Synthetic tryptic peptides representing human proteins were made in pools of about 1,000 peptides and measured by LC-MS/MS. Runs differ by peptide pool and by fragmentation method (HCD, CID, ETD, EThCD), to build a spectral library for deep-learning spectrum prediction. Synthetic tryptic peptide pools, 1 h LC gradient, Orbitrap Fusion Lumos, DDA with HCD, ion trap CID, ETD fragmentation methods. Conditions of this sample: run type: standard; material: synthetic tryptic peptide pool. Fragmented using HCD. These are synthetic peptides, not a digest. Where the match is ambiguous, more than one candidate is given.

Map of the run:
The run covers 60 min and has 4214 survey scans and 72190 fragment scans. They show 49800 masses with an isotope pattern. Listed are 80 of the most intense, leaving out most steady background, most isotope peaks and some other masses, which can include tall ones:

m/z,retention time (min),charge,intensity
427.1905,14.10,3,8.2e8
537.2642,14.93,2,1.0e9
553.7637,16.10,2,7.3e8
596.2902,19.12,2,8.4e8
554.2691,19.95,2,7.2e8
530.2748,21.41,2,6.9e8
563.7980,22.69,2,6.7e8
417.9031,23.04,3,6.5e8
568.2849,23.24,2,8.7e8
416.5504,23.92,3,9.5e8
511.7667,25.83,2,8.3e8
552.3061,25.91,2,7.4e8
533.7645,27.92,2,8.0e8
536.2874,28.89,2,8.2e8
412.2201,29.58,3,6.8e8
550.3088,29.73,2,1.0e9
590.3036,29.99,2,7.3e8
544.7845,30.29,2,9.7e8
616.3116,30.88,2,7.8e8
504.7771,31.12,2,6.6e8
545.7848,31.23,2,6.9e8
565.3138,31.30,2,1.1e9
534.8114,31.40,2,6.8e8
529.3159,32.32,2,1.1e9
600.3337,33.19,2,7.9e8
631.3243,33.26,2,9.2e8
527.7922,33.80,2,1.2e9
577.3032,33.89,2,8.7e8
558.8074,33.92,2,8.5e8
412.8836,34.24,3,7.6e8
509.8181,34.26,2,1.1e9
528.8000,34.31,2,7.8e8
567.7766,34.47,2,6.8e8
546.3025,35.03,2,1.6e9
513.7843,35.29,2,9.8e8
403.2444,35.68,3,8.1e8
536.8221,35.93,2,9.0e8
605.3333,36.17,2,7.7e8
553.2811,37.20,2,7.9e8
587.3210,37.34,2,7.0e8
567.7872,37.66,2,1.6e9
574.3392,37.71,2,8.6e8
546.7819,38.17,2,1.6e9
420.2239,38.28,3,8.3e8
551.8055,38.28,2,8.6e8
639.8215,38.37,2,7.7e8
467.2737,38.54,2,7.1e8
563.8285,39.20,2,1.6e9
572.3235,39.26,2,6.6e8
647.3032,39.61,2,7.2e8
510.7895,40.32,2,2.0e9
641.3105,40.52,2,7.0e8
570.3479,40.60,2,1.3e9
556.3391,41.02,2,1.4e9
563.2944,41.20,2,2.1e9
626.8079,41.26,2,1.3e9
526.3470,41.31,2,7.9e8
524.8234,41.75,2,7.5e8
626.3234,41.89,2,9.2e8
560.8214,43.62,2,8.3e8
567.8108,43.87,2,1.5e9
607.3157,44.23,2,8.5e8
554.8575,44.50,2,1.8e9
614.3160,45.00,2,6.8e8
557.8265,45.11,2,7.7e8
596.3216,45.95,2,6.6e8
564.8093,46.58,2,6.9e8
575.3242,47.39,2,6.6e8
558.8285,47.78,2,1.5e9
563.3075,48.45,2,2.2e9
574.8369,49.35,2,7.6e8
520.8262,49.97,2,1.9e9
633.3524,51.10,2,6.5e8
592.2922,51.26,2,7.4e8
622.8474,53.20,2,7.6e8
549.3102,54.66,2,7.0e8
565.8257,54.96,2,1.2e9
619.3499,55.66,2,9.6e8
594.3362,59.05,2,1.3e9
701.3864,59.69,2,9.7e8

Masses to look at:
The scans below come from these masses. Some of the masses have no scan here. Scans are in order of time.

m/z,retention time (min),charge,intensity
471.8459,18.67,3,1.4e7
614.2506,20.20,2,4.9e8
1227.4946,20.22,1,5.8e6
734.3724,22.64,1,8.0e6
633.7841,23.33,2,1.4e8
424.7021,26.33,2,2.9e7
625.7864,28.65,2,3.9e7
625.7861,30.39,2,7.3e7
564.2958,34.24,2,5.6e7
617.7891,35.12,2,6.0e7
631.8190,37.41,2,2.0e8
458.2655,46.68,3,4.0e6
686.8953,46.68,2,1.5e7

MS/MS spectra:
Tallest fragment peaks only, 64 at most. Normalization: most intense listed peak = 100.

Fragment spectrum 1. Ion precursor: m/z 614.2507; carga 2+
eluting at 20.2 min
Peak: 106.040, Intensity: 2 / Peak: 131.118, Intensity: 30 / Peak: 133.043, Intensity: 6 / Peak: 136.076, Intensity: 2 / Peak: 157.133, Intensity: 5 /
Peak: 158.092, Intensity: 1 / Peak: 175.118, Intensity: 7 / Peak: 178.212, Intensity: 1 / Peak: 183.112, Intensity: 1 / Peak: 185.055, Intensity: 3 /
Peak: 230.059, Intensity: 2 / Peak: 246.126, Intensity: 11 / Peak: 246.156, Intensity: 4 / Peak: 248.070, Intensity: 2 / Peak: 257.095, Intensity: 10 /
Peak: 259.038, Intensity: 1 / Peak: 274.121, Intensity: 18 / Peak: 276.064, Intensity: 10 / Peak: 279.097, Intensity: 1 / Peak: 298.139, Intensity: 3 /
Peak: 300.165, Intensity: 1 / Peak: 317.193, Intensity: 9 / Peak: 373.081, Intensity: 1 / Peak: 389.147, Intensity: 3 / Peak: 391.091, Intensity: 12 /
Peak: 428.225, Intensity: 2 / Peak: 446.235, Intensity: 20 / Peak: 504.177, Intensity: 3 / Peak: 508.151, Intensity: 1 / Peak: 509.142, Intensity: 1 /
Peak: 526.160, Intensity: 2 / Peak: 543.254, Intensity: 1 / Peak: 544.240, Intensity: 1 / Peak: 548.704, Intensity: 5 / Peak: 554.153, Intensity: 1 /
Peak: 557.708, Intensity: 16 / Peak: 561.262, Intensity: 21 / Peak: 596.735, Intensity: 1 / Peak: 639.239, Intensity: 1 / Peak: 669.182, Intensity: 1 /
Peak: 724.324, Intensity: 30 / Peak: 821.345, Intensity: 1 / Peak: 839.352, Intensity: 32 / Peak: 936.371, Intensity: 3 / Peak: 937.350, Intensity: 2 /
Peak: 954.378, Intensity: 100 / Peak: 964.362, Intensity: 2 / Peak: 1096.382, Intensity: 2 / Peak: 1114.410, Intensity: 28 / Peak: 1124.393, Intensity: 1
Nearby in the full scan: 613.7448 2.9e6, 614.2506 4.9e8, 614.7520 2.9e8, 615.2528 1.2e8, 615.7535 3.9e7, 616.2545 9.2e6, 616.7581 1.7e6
Matched peaks: 133.04 (imm C(cam)); 136.08 (imm Y); 158.09 (y1-NH3); 175.12 (y1); 246.13 (a2); 246.16 (y2); 248.07 (int(C[Carbamidomethyl]D-CO)); 274.12 (b2); 276.06 (int(C[Carbamidomethyl]D)); 279.10 (int(DY)); 300.17 (y3-NH3); 317.19 (y3); 389.15 (b3); 391.09 (int(C[Carbamidomethyl]DD)); 428.23 (y4-H2O); 446.24 (y4); 504.18 (b4); 543.25 (y5-H2O); 544.24 (y5-NH3); 548.70 (y9-H2O++); 554.15 (int(C[Carbamidomethyl]DDY)); 557.71 (y9++); 561.26 (y5); 724.32 (y6); 821.35 (y7-H2O); 839.35 (y7); 936.37 (y8-H2O); 937.35 (y8-NH3); 954.38 (y8); 1114.41 (y9)
Top hit: LC[Carbamidomethyl]DDYDEAAR
Match confidence: 99%
Lower-ranked matches: n/a

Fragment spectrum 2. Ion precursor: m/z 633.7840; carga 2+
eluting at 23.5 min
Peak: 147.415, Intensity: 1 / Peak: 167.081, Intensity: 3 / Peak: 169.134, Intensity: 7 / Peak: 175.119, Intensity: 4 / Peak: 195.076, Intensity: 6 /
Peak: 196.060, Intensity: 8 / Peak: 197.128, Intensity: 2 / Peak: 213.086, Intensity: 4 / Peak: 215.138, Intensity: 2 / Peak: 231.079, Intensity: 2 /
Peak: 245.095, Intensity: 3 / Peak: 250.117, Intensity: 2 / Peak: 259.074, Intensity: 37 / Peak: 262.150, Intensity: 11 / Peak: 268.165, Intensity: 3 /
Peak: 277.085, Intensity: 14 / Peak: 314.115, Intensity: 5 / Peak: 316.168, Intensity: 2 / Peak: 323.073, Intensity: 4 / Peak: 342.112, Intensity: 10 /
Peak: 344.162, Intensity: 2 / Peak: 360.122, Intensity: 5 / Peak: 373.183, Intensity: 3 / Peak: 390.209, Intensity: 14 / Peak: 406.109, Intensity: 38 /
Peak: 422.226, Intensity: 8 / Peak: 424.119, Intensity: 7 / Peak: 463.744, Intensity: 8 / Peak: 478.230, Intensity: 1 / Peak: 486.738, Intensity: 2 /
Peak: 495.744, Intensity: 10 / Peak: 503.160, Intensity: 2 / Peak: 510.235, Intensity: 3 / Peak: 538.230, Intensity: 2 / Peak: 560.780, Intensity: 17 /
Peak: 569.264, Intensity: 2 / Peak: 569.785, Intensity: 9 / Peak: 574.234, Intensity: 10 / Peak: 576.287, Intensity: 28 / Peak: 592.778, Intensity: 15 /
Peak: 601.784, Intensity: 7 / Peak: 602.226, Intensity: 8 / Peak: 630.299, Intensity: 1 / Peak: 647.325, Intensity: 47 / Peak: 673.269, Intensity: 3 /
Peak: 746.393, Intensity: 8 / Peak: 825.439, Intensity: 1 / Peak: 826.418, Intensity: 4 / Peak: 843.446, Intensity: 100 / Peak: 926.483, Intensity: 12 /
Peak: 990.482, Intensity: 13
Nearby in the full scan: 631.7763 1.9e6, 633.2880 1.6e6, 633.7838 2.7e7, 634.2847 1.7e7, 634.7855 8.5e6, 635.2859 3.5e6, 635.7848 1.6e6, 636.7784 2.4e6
Matched peaks: 169.13 (int(PV-CO)); 175.12 (y1); 197.13 (int(PV)); 213.09 (b2-CH4SO); 245.10 (int(M[Oxidation]P)); 259.07 (b2-H2O); 262.15 (y2); 268.17 (int(PVA)); 277.09 (b2); 344.16 (int(M[Oxidation]PV)); 360.12 (b3-CH4SO); 373.18 (y3-NH3); 390.21 (y3); 406.11 (b3-H2O); 422.23 (y7++); 424.12 (b3); 463.74 (y8-CH4SO++); 486.74 (y8-H2O++); 495.74 (y8++); 503.16 (b4-H2O); 569.26 (y9++); 576.29 (y4); 601.78 (precursor-CH4SO++); 602.23 (b5-H2O); 630.30 (y5-NH3); 647.33 (y5); 673.27 (b6-H2O); 746.39 (y6); 825.44 (y7-H2O); 826.42 (y7-NH3); 843.45 (y7); 926.48 (y8-CH4SO); 990.48 (y8)
Top hit: EM[Oxidation]M[Oxidation]PVAWQSR
Match confidence: 99%
Lower-ranked matches: n/a

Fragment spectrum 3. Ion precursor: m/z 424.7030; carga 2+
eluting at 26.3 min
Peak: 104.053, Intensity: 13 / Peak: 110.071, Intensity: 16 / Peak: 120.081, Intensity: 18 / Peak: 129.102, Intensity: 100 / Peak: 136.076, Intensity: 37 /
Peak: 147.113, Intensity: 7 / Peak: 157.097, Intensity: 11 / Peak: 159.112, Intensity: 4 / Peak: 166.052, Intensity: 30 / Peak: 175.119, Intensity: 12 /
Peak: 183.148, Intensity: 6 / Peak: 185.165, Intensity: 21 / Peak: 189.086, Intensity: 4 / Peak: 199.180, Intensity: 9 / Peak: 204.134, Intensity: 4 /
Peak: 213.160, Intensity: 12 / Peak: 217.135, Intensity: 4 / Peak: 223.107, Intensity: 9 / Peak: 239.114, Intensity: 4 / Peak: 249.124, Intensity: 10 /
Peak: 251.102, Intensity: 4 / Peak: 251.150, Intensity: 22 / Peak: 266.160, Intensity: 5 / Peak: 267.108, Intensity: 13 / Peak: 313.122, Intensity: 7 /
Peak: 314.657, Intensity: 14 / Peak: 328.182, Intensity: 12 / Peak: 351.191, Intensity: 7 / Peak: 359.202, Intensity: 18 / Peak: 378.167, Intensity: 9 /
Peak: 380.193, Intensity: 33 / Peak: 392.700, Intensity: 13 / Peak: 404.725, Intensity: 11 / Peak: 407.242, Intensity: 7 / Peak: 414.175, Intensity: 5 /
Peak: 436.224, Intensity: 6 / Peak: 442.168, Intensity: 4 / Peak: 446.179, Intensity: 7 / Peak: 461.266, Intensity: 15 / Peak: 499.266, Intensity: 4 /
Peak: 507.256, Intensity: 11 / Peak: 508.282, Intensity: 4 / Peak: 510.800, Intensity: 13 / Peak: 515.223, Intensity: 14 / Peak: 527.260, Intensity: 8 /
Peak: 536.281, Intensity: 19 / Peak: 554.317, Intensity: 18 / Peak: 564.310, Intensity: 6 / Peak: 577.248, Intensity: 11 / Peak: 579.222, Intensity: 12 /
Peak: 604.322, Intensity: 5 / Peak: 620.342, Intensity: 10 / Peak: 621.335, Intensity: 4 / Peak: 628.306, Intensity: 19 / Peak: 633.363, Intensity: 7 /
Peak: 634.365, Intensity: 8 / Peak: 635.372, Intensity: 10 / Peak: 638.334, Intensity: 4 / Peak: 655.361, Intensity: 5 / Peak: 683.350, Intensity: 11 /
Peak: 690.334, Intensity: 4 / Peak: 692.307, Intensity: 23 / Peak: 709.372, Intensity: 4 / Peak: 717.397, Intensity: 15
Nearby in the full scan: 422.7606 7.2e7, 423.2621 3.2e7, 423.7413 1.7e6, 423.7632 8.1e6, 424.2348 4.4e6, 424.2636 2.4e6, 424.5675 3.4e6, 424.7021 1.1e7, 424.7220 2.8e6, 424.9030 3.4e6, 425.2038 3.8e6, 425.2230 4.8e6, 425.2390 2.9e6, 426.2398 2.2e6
Matched peaks: 104.05 (imm M); 110.07 (imm H); 120.08 (imm F); 129.10 (a2); 157.10 (b2); 166.05 (y1); 249.12 (y2-CH4SO); 313.12 (y2); 378.17 (y3-CH4SO); 380.19 (int(IHE)); 392.70 (precursor-CH4SO++); 407.24 (b4); 414.18 (int(HEF)); 442.17 (y3); 508.28 (a5); 515.22 (y4-CH4SO); 527.26 (int(IHEF)); 536.28 (b5); 579.22 (y4); 628.31 (y5-CH4SO); 655.36 (a6); 683.35 (b6); 692.31 (y5)
Top hit: GVIHEFM[Oxidation]
Match confidence: 99%
Lower-ranked matches: n/a

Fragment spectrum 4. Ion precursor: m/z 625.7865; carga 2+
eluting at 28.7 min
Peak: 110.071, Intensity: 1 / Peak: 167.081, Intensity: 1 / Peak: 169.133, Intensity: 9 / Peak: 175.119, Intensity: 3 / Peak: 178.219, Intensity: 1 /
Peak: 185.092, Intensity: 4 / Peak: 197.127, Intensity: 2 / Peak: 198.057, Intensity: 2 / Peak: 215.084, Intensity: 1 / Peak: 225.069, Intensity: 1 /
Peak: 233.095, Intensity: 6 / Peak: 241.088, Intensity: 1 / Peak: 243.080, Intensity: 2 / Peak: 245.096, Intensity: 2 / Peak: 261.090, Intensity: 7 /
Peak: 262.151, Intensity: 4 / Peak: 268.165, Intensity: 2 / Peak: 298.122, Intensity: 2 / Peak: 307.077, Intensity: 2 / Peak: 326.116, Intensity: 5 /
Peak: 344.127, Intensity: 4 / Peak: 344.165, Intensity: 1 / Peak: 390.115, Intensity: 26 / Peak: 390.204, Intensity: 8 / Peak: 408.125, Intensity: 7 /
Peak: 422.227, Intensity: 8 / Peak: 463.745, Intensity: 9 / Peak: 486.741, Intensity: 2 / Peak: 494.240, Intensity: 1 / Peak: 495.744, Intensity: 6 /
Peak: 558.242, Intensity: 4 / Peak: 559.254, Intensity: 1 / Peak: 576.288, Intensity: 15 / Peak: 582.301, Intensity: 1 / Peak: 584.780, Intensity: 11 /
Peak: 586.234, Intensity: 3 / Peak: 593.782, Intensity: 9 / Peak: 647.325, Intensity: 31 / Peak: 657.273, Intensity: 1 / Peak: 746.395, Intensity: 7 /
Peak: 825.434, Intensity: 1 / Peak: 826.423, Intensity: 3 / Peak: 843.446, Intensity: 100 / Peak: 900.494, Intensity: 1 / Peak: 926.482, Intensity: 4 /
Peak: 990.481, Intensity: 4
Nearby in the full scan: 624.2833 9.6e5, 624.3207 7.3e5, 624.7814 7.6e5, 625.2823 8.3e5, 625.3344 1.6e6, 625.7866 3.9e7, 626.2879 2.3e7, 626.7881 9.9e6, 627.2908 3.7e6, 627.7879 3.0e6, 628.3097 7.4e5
Relative to scan 2, this peptide measures about 15.99 Da lighter. Recurring here: that scan's y3, y4, y5, y6, y7, y7++, y8 and y8++. Shifted by that mass: scan 2's b2 to 261.09, b3 to 408.13.
Matched peaks: 169.13 (int(PV-CO)); 175.12 (y1); 197.13 (int(PV)); 233.10 (a2); 243.08 (b2-H2O); 245.10 (int(M[Oxidation]P)); 261.09 (b2); 262.15 (y2); 268.17 (int(PVA)); 344.13 (b3-CH4SO); 344.17 (int(M[Oxidation]PV)); 390.12 (b3-H2O); 390.20 (y3); 408.13 (b3); 422.23 (y7++); 463.75 (y8-CH4SO++); 486.74 (y8-H2O++); 495.74 (y8++); 576.29 (y4); 582.30 (int(PVAWQ)); 586.23 (b5-H2O); 593.78 (precursor-CH4SO++); 647.33 (y5); 657.27 (b6-H2O); 746.40 (y6); 825.43 (y7-H2O); 826.42 (y7-NH3); 843.45 (y7); 926.48 (y8-CH4SO); 990.48 (y8)
Top hit: EMM[Oxidation]PVAWQSR
Match confidence: 99%
Lower-ranked matches: n/a

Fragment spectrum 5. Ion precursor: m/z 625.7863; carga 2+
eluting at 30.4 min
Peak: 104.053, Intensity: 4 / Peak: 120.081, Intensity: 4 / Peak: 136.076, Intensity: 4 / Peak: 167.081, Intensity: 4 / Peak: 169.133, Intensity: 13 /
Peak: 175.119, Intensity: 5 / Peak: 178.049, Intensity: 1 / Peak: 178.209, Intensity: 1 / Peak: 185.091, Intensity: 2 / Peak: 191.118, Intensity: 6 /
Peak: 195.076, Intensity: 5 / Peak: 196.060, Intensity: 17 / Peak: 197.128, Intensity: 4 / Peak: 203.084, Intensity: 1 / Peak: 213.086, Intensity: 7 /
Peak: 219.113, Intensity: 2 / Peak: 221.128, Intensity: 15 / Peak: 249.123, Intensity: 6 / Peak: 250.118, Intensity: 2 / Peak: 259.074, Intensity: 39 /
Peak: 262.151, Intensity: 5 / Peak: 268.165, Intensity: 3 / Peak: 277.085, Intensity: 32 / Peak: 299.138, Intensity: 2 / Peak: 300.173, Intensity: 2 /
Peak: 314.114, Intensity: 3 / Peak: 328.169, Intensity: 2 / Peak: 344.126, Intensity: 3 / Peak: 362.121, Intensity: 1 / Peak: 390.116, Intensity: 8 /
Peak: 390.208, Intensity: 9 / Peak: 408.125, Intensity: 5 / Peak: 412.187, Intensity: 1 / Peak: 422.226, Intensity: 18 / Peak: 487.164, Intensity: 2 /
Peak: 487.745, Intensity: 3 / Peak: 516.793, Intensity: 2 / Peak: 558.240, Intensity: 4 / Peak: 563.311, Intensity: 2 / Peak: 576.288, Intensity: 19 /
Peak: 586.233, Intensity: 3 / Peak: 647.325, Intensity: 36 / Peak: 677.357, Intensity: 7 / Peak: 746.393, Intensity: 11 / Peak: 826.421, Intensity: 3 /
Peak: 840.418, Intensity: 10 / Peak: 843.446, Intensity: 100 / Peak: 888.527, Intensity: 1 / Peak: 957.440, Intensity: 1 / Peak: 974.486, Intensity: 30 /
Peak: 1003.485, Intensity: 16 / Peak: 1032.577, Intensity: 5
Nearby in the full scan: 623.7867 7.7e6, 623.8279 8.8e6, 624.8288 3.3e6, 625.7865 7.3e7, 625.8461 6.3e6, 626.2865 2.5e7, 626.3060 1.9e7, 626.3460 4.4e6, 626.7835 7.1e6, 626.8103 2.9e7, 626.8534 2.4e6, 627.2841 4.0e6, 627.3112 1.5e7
The same precursor as scan 4, but 2 min later. A modification may sit on another residue here, which would move the fragments between the two sites. Recurring here: scan 4's y1, y2, y3, y4, y5, y6, y7 and y7++.
Matched peaks: 104.05 (imm M); 169.13 (int(PV-CO)); 175.12 (y1); 197.13 (int(PV)); 213.09 (b2-CH4SO); 259.07 (b2-H2O); 262.15 (y2); 268.17 (int(PVA)); 277.09 (b2); 328.17 (int(MPV)); 344.13 (b3-CH4SO); 390.12 (b3-H2O); 390.21 (y3); 408.13 (b3); 422.23 (y7++); 487.16 (b4-H2O); 487.75 (y8++); 576.29 (y4); 586.23 (b5-H2O); 647.33 (y5); 746.39 (y6); 826.42 (y7-NH3); 843.45 (y7); 974.49 (y8)
Top hit: EM[Oxidation]MPVAWQSR
Match confidence: 99%
Lower-ranked matches: n/a
Looks chimeric with: TFYYNSSLTR, charge 2, m/z 626.30; its peaks: 249.12 (b2); 412.19 (b3); 563.31 (y5); 677.36 (y6); 840.42 (y7); 1003.49 (y8)

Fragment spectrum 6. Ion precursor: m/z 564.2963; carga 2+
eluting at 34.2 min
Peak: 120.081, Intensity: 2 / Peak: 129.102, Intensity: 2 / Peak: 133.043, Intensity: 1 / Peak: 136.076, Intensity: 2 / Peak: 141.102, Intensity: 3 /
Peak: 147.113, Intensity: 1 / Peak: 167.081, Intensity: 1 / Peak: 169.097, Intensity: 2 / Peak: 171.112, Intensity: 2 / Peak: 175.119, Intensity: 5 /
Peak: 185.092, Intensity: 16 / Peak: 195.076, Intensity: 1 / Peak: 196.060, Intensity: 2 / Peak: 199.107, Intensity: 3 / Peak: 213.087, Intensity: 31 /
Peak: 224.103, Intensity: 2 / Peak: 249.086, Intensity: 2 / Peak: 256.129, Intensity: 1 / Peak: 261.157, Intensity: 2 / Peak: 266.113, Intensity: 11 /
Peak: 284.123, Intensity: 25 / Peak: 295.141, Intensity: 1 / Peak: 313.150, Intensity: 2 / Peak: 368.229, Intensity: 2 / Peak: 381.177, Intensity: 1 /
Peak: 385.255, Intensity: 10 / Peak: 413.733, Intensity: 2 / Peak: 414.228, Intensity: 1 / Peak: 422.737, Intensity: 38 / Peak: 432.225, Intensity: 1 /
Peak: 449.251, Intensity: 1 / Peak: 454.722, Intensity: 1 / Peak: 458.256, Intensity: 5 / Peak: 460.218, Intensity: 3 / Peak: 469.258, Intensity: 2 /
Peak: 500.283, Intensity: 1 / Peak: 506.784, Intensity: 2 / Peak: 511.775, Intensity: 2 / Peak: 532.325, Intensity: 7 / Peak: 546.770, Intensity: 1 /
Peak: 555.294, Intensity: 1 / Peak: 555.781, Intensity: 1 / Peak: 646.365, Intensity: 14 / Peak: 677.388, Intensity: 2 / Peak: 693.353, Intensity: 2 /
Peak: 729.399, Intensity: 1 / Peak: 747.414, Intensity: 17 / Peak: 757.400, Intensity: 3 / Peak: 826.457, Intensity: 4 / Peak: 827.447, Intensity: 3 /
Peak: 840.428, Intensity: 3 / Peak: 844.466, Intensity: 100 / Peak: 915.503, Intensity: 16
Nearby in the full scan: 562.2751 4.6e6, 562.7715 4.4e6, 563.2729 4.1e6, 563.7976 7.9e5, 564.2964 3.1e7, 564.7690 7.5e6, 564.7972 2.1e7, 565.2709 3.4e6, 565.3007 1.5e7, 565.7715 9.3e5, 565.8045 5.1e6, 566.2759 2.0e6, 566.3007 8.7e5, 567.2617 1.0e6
Matched peaks: 120.08 (imm F); 141.10 (int(PA-CO)); 169.10 (int(PA)); 171.11 (int(PT-CO)); 175.12 (y1); 185.09 (a2); 195.08 (b2-H2O); 199.11 (int(PT)); 213.09 (b2); 256.13 (a3); 266.11 (b3-H2O); 284.12 (b3); 295.14 (int(PTN-H2O)); 313.15 (int(PTN)); 368.23 (y3-NH3); 381.18 (b4); 385.26 (y3); 413.73 (y7-H2O++); 414.23 (y7-NH3++); 422.74 (y7++); 449.25 (y8-H2O++); 458.26 (y8++); 460.22 (int(PTNF)); 506.78 (y9++); 532.33 (y4); 555.29 (precursor-H2O++); 555.78 (precursor-NH3++); 646.37 (y5); 729.40 (y6-H2O); 747.41 (y6); 826.46 (y7-H2O); 827.45 (y7-NH3); 844.47 (y7); 915.50 (y8)
Top hit: DPAPTNFPLR
Match confidence: 99%
Lower-ranked matches: n/a

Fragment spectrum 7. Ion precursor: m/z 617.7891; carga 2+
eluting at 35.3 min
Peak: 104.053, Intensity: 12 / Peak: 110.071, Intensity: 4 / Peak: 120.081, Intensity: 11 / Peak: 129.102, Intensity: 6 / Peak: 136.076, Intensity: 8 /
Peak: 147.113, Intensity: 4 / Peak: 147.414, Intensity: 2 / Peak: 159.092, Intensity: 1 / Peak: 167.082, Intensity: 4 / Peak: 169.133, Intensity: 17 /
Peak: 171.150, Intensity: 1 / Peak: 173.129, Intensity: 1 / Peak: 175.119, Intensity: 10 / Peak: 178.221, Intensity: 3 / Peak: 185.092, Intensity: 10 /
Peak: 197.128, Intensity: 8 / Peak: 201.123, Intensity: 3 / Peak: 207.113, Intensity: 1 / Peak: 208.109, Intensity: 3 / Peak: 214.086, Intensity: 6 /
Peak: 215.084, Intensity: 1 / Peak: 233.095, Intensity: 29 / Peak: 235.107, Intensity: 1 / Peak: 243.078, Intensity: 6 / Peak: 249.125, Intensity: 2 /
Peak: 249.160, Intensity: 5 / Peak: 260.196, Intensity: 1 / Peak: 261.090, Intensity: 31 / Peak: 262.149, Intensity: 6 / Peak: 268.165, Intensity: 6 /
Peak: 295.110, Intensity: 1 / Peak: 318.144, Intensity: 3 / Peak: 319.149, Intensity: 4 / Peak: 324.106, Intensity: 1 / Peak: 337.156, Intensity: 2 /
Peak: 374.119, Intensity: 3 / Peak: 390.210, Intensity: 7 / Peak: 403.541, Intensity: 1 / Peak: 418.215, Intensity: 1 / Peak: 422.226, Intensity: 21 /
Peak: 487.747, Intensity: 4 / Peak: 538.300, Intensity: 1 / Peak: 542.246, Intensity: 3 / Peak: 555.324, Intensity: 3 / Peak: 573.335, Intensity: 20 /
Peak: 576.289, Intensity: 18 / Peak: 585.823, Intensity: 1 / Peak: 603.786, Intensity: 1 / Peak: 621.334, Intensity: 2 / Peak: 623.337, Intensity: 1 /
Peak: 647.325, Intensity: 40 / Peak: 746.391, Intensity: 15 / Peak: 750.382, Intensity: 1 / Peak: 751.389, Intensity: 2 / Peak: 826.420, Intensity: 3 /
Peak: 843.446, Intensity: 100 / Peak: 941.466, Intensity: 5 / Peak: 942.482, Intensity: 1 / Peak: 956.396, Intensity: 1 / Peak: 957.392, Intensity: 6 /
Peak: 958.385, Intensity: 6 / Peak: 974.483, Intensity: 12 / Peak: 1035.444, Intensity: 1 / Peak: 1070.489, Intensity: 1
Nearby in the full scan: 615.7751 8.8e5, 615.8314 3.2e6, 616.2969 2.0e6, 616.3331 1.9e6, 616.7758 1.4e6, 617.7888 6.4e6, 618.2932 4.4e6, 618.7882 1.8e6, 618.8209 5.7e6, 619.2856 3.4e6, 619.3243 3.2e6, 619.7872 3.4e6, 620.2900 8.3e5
Relative to scan 5, this peptide measures about 15.99 Da lighter. Recurring here: that scan's y3, y4, y5, y6, y7, y7++, y8 and y8++. Shifted by that mass: scan 5's b2 to 261.09.
Matched peaks: 104.05 (imm M); 159.09 (imm W); 169.13 (int(PV-CO)); 175.12 (y1); 197.13 (int(PV)); 233.10 (a2); 243.08 (b2-H2O); 261.09 (b2); 262.15 (y2); 268.17 (int(PVA)); 374.12 (b3-H2O); 390.21 (y3); 422.23 (y7++); 487.75 (y8++); 576.29 (y4); 647.33 (y5); 746.39 (y6); 826.42 (y7-NH3); 843.45 (y7); 956.40 (b8-NH3); 974.48 (y8)
Top hit: EMMPVAWQSR
Match confidence: 99%
Lower-ranked matches: n/a

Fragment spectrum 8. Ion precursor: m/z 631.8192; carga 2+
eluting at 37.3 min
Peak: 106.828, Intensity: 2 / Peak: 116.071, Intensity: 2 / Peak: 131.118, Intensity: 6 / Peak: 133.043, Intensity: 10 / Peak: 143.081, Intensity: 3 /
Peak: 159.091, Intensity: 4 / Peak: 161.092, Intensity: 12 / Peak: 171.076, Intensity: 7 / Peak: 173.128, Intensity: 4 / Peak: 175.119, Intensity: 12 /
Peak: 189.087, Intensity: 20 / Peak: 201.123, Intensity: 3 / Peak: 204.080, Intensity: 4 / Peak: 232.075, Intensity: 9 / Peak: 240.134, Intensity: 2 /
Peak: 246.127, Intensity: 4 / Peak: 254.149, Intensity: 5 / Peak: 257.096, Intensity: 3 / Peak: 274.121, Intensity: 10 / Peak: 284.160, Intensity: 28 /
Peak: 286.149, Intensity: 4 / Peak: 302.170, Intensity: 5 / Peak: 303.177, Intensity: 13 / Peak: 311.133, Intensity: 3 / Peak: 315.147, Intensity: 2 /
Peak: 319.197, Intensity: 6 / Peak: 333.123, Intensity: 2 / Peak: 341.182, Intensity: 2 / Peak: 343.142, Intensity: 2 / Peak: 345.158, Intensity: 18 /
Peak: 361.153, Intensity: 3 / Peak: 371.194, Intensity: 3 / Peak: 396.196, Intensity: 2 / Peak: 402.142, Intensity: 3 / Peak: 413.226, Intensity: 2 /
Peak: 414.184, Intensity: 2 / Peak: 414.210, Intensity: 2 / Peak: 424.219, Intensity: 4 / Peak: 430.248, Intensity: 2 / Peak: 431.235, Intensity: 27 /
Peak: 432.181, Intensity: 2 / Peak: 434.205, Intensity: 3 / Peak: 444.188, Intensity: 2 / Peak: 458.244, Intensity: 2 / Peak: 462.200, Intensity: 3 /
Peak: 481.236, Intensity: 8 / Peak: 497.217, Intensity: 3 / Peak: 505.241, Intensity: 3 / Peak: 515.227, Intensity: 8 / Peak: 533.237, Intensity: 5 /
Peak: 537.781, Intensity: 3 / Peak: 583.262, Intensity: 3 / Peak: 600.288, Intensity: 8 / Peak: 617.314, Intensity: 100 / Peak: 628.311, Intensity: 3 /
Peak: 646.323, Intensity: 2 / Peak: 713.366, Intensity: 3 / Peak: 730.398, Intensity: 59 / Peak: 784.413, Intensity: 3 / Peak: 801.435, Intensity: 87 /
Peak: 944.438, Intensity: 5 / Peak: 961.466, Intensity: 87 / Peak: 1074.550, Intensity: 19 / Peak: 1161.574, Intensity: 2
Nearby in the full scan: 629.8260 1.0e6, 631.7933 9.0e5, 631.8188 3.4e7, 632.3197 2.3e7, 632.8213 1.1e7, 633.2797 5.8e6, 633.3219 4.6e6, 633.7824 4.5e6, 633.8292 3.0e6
Matched peaks: 133.04 (imm C(cam)); 159.09 (imm W); 161.09 (a2); 171.08 (b2-H2O); 173.13 (int(SL-CO)); 175.12 (y1); 189.09 (b2); 201.12 (int(SL)); 204.08 (int(C[Carbamidomethyl]A-CO)); 232.08 (int(C[Carbamidomethyl]A)); 246.13 (int(LC[Carbamidomethyl]-CO)); 274.12 (int(LC[Carbamidomethyl])); 284.16 (b3-H2O); 286.15 (y2-NH3); 302.17 (b3); 303.18 (y2); 315.15 (int(WQ)); 343.14 (int(SLC[Carbamidomethyl]-H2O)); 345.16 (int(LC[Carbamidomethyl]A)); 361.15 (int(SLC[Carbamidomethyl])); 413.23 (y3-H2O); 414.21 (y3-NH3); 431.24 (y3); 434.21 (a4); 444.19 (b4-H2O); 458.24 (int(LC[Carbamidomethyl]AI)); 462.20 (b4); 481.24 (y7++); 505.24 (a5); 515.23 (b5-H2O); 533.24 (b5); 537.78 (y8++); 600.29 (y4-NH3); 617.31 (y4); 628.31 (b6-H2O); 646.32 (b6); 713.37 (y5-NH3); 730.40 (y5); 784.41 (y6-NH3); 801.44 (y6); 944.44 (y7-NH3); 961.47 (y7); 1074.55 (y8); 1161.57 (y9)
Top hit: TSLC[Carbamidomethyl]AIWQQR
Match confidence: 99%
Lower-ranked matches: n/a

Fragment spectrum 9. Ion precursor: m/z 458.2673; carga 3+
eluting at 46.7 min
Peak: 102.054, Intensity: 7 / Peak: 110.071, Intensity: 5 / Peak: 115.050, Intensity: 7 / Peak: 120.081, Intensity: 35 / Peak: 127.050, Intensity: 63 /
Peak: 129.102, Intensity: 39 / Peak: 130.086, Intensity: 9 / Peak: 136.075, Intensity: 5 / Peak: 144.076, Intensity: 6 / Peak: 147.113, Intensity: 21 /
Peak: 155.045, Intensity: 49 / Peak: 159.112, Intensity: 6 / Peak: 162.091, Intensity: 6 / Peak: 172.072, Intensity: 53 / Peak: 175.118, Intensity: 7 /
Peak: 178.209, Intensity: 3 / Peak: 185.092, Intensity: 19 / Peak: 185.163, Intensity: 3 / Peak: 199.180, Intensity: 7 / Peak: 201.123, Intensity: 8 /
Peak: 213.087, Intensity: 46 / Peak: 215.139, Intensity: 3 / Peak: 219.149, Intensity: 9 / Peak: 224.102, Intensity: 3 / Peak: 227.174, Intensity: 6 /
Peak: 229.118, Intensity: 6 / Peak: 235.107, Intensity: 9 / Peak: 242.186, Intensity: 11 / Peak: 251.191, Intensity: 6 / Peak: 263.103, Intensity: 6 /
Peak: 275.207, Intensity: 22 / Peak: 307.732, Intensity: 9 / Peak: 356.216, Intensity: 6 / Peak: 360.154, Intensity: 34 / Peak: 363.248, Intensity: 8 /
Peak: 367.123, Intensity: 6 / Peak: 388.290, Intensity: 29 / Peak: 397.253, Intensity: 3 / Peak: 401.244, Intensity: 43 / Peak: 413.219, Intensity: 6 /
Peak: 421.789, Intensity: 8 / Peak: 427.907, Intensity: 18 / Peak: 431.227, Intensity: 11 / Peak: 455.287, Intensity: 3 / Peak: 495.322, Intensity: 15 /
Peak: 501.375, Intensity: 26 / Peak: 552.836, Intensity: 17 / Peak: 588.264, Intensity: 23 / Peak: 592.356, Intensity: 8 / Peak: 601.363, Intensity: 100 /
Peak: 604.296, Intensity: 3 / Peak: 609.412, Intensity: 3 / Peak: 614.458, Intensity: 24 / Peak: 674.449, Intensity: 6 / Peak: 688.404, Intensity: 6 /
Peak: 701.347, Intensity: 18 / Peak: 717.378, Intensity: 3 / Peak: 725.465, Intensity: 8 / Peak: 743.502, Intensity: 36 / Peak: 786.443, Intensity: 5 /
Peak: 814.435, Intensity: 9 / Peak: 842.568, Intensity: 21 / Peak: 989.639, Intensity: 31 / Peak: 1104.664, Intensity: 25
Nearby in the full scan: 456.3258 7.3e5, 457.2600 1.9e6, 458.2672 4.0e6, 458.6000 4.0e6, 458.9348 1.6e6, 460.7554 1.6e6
Matched peaks: 102.05 (imm E); 120.08 (imm F); 129.10 (y1-H2O); 130.09 (y1-NH3); 144.08 (a2); 147.11 (y1); 155.05 (b2-NH3); 172.07 (b2); 185.09 (int(PD-CO)); 199.18 (int(LL-CO)); 201.12 (int(VE-CO)); 213.09 (int(PD)); 227.17 (int(LL)); 229.12 (int(VE)); 235.11 (int(DF-CO)); 242.19 (int(LK)); 251.19 (y4++); 263.10 (int(DF)); 275.21 (y2); 307.73 (y5++); 356.22 (int(ELL)); 360.15 (int(PDF)); 363.25 (y6-H2O++); 367.12 (b4-NH3); 388.29 (y3); 401.24 (y10+++); 421.79 (y7++); 455.29 (int(VELL)); 495.32 (y8++); 501.38 (y4); 552.84 (y9++); 588.26 (int(PDFVE)); 592.36 (y10-H2O++); 601.36 (y10++); 614.46 (y5); 701.35 (int(PDFVEL)); 743.50 (y6); 842.57 (y7); 989.64 (y8); 1104.66 (y9)
Top hit: GNPDFVELLLKK
Match confidence: 99%
Lower-ranked matches: n/a

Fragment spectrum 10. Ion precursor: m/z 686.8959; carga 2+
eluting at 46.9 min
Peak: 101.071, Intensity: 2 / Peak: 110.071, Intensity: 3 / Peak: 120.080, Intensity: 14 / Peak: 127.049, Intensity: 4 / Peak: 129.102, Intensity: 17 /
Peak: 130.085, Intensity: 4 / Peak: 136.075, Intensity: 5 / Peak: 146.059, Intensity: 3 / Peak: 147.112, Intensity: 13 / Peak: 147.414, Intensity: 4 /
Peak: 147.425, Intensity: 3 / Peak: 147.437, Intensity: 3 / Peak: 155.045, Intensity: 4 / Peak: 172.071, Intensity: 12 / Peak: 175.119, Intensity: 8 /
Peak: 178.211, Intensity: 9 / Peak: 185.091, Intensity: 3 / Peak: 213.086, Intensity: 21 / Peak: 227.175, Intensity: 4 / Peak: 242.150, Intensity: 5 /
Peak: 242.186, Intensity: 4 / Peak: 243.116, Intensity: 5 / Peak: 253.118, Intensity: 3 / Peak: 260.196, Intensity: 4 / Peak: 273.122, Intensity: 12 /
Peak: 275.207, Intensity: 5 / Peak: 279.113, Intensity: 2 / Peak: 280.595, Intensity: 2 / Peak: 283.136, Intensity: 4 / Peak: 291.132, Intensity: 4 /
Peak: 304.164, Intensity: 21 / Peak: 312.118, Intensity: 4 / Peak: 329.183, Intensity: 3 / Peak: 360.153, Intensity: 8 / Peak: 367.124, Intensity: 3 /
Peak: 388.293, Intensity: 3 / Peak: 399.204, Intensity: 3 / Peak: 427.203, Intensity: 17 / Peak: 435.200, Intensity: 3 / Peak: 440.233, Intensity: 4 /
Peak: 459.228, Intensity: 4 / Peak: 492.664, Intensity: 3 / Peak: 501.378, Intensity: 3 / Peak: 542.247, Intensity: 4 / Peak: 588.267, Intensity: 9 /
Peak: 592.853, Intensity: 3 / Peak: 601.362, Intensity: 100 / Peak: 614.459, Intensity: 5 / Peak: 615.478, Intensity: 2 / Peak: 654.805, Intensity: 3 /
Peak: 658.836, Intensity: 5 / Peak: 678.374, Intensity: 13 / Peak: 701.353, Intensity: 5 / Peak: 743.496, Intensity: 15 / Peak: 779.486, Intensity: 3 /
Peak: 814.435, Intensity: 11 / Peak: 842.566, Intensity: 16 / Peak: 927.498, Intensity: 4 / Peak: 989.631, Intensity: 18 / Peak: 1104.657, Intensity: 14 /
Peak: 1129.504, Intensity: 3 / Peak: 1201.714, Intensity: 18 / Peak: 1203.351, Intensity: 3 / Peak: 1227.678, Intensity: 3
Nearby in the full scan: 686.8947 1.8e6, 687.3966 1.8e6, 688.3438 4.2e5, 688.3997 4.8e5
The same neutral mass as scan 9, in a different charge state and at about the same time. Shared peaks include that scan's y3, y4, y5, y6, y7, y8, y9 and y10++.
Matched peaks: 120.08 (imm F); 129.10 (y1-H2O); 130.09 (y1-NH3); 147.11 (y1); 155.05 (b2-NH3); 172.07 (b2); 185.09 (int(PD-CO)); 213.09 (int(PD)); 227.18 (int(LL)); 242.19 (int(LK)); 275.21 (y2); 360.15 (int(PDF)); 367.12 (b4-NH3); 388.29 (y3); 459.23 (int(PDFV)); 501.38 (y4); 588.27 (int(PDFVE)); 592.85 (y10-NH3++); 601.36 (y10++); 614.46 (y5); 678.37 (precursor-NH3++); 701.35 (int(PDFVEL)); 743.50 (y6); 842.57 (y7); 989.63 (y8); 1104.66 (y9); 1201.71 (y10)
Top hit: GNPDFVELLLKK
Match confidence: 99%
Lower-ranked matches: n/a

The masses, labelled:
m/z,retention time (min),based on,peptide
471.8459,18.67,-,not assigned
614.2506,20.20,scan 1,LC[Carbamidomethyl]DDYDEAAR
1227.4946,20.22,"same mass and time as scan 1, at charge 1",LC[Carbamidomethyl]DDYDEAAR
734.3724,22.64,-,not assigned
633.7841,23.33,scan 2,EM[Oxidation]M[Oxidation]PVAWQSR
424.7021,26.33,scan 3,GVIHEFM[Oxidation]
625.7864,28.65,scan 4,EMM[Oxidation]PVAWQSR
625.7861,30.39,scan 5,EM[Oxidation]MPVAWQSR
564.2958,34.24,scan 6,DPAPTNFPLR
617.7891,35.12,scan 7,EMMPVAWQSR
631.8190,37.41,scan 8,TSLC[Carbamidomethyl]AIWQQR
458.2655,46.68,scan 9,GNPDFVELLLKK
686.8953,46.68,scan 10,GNPDFVELLLKK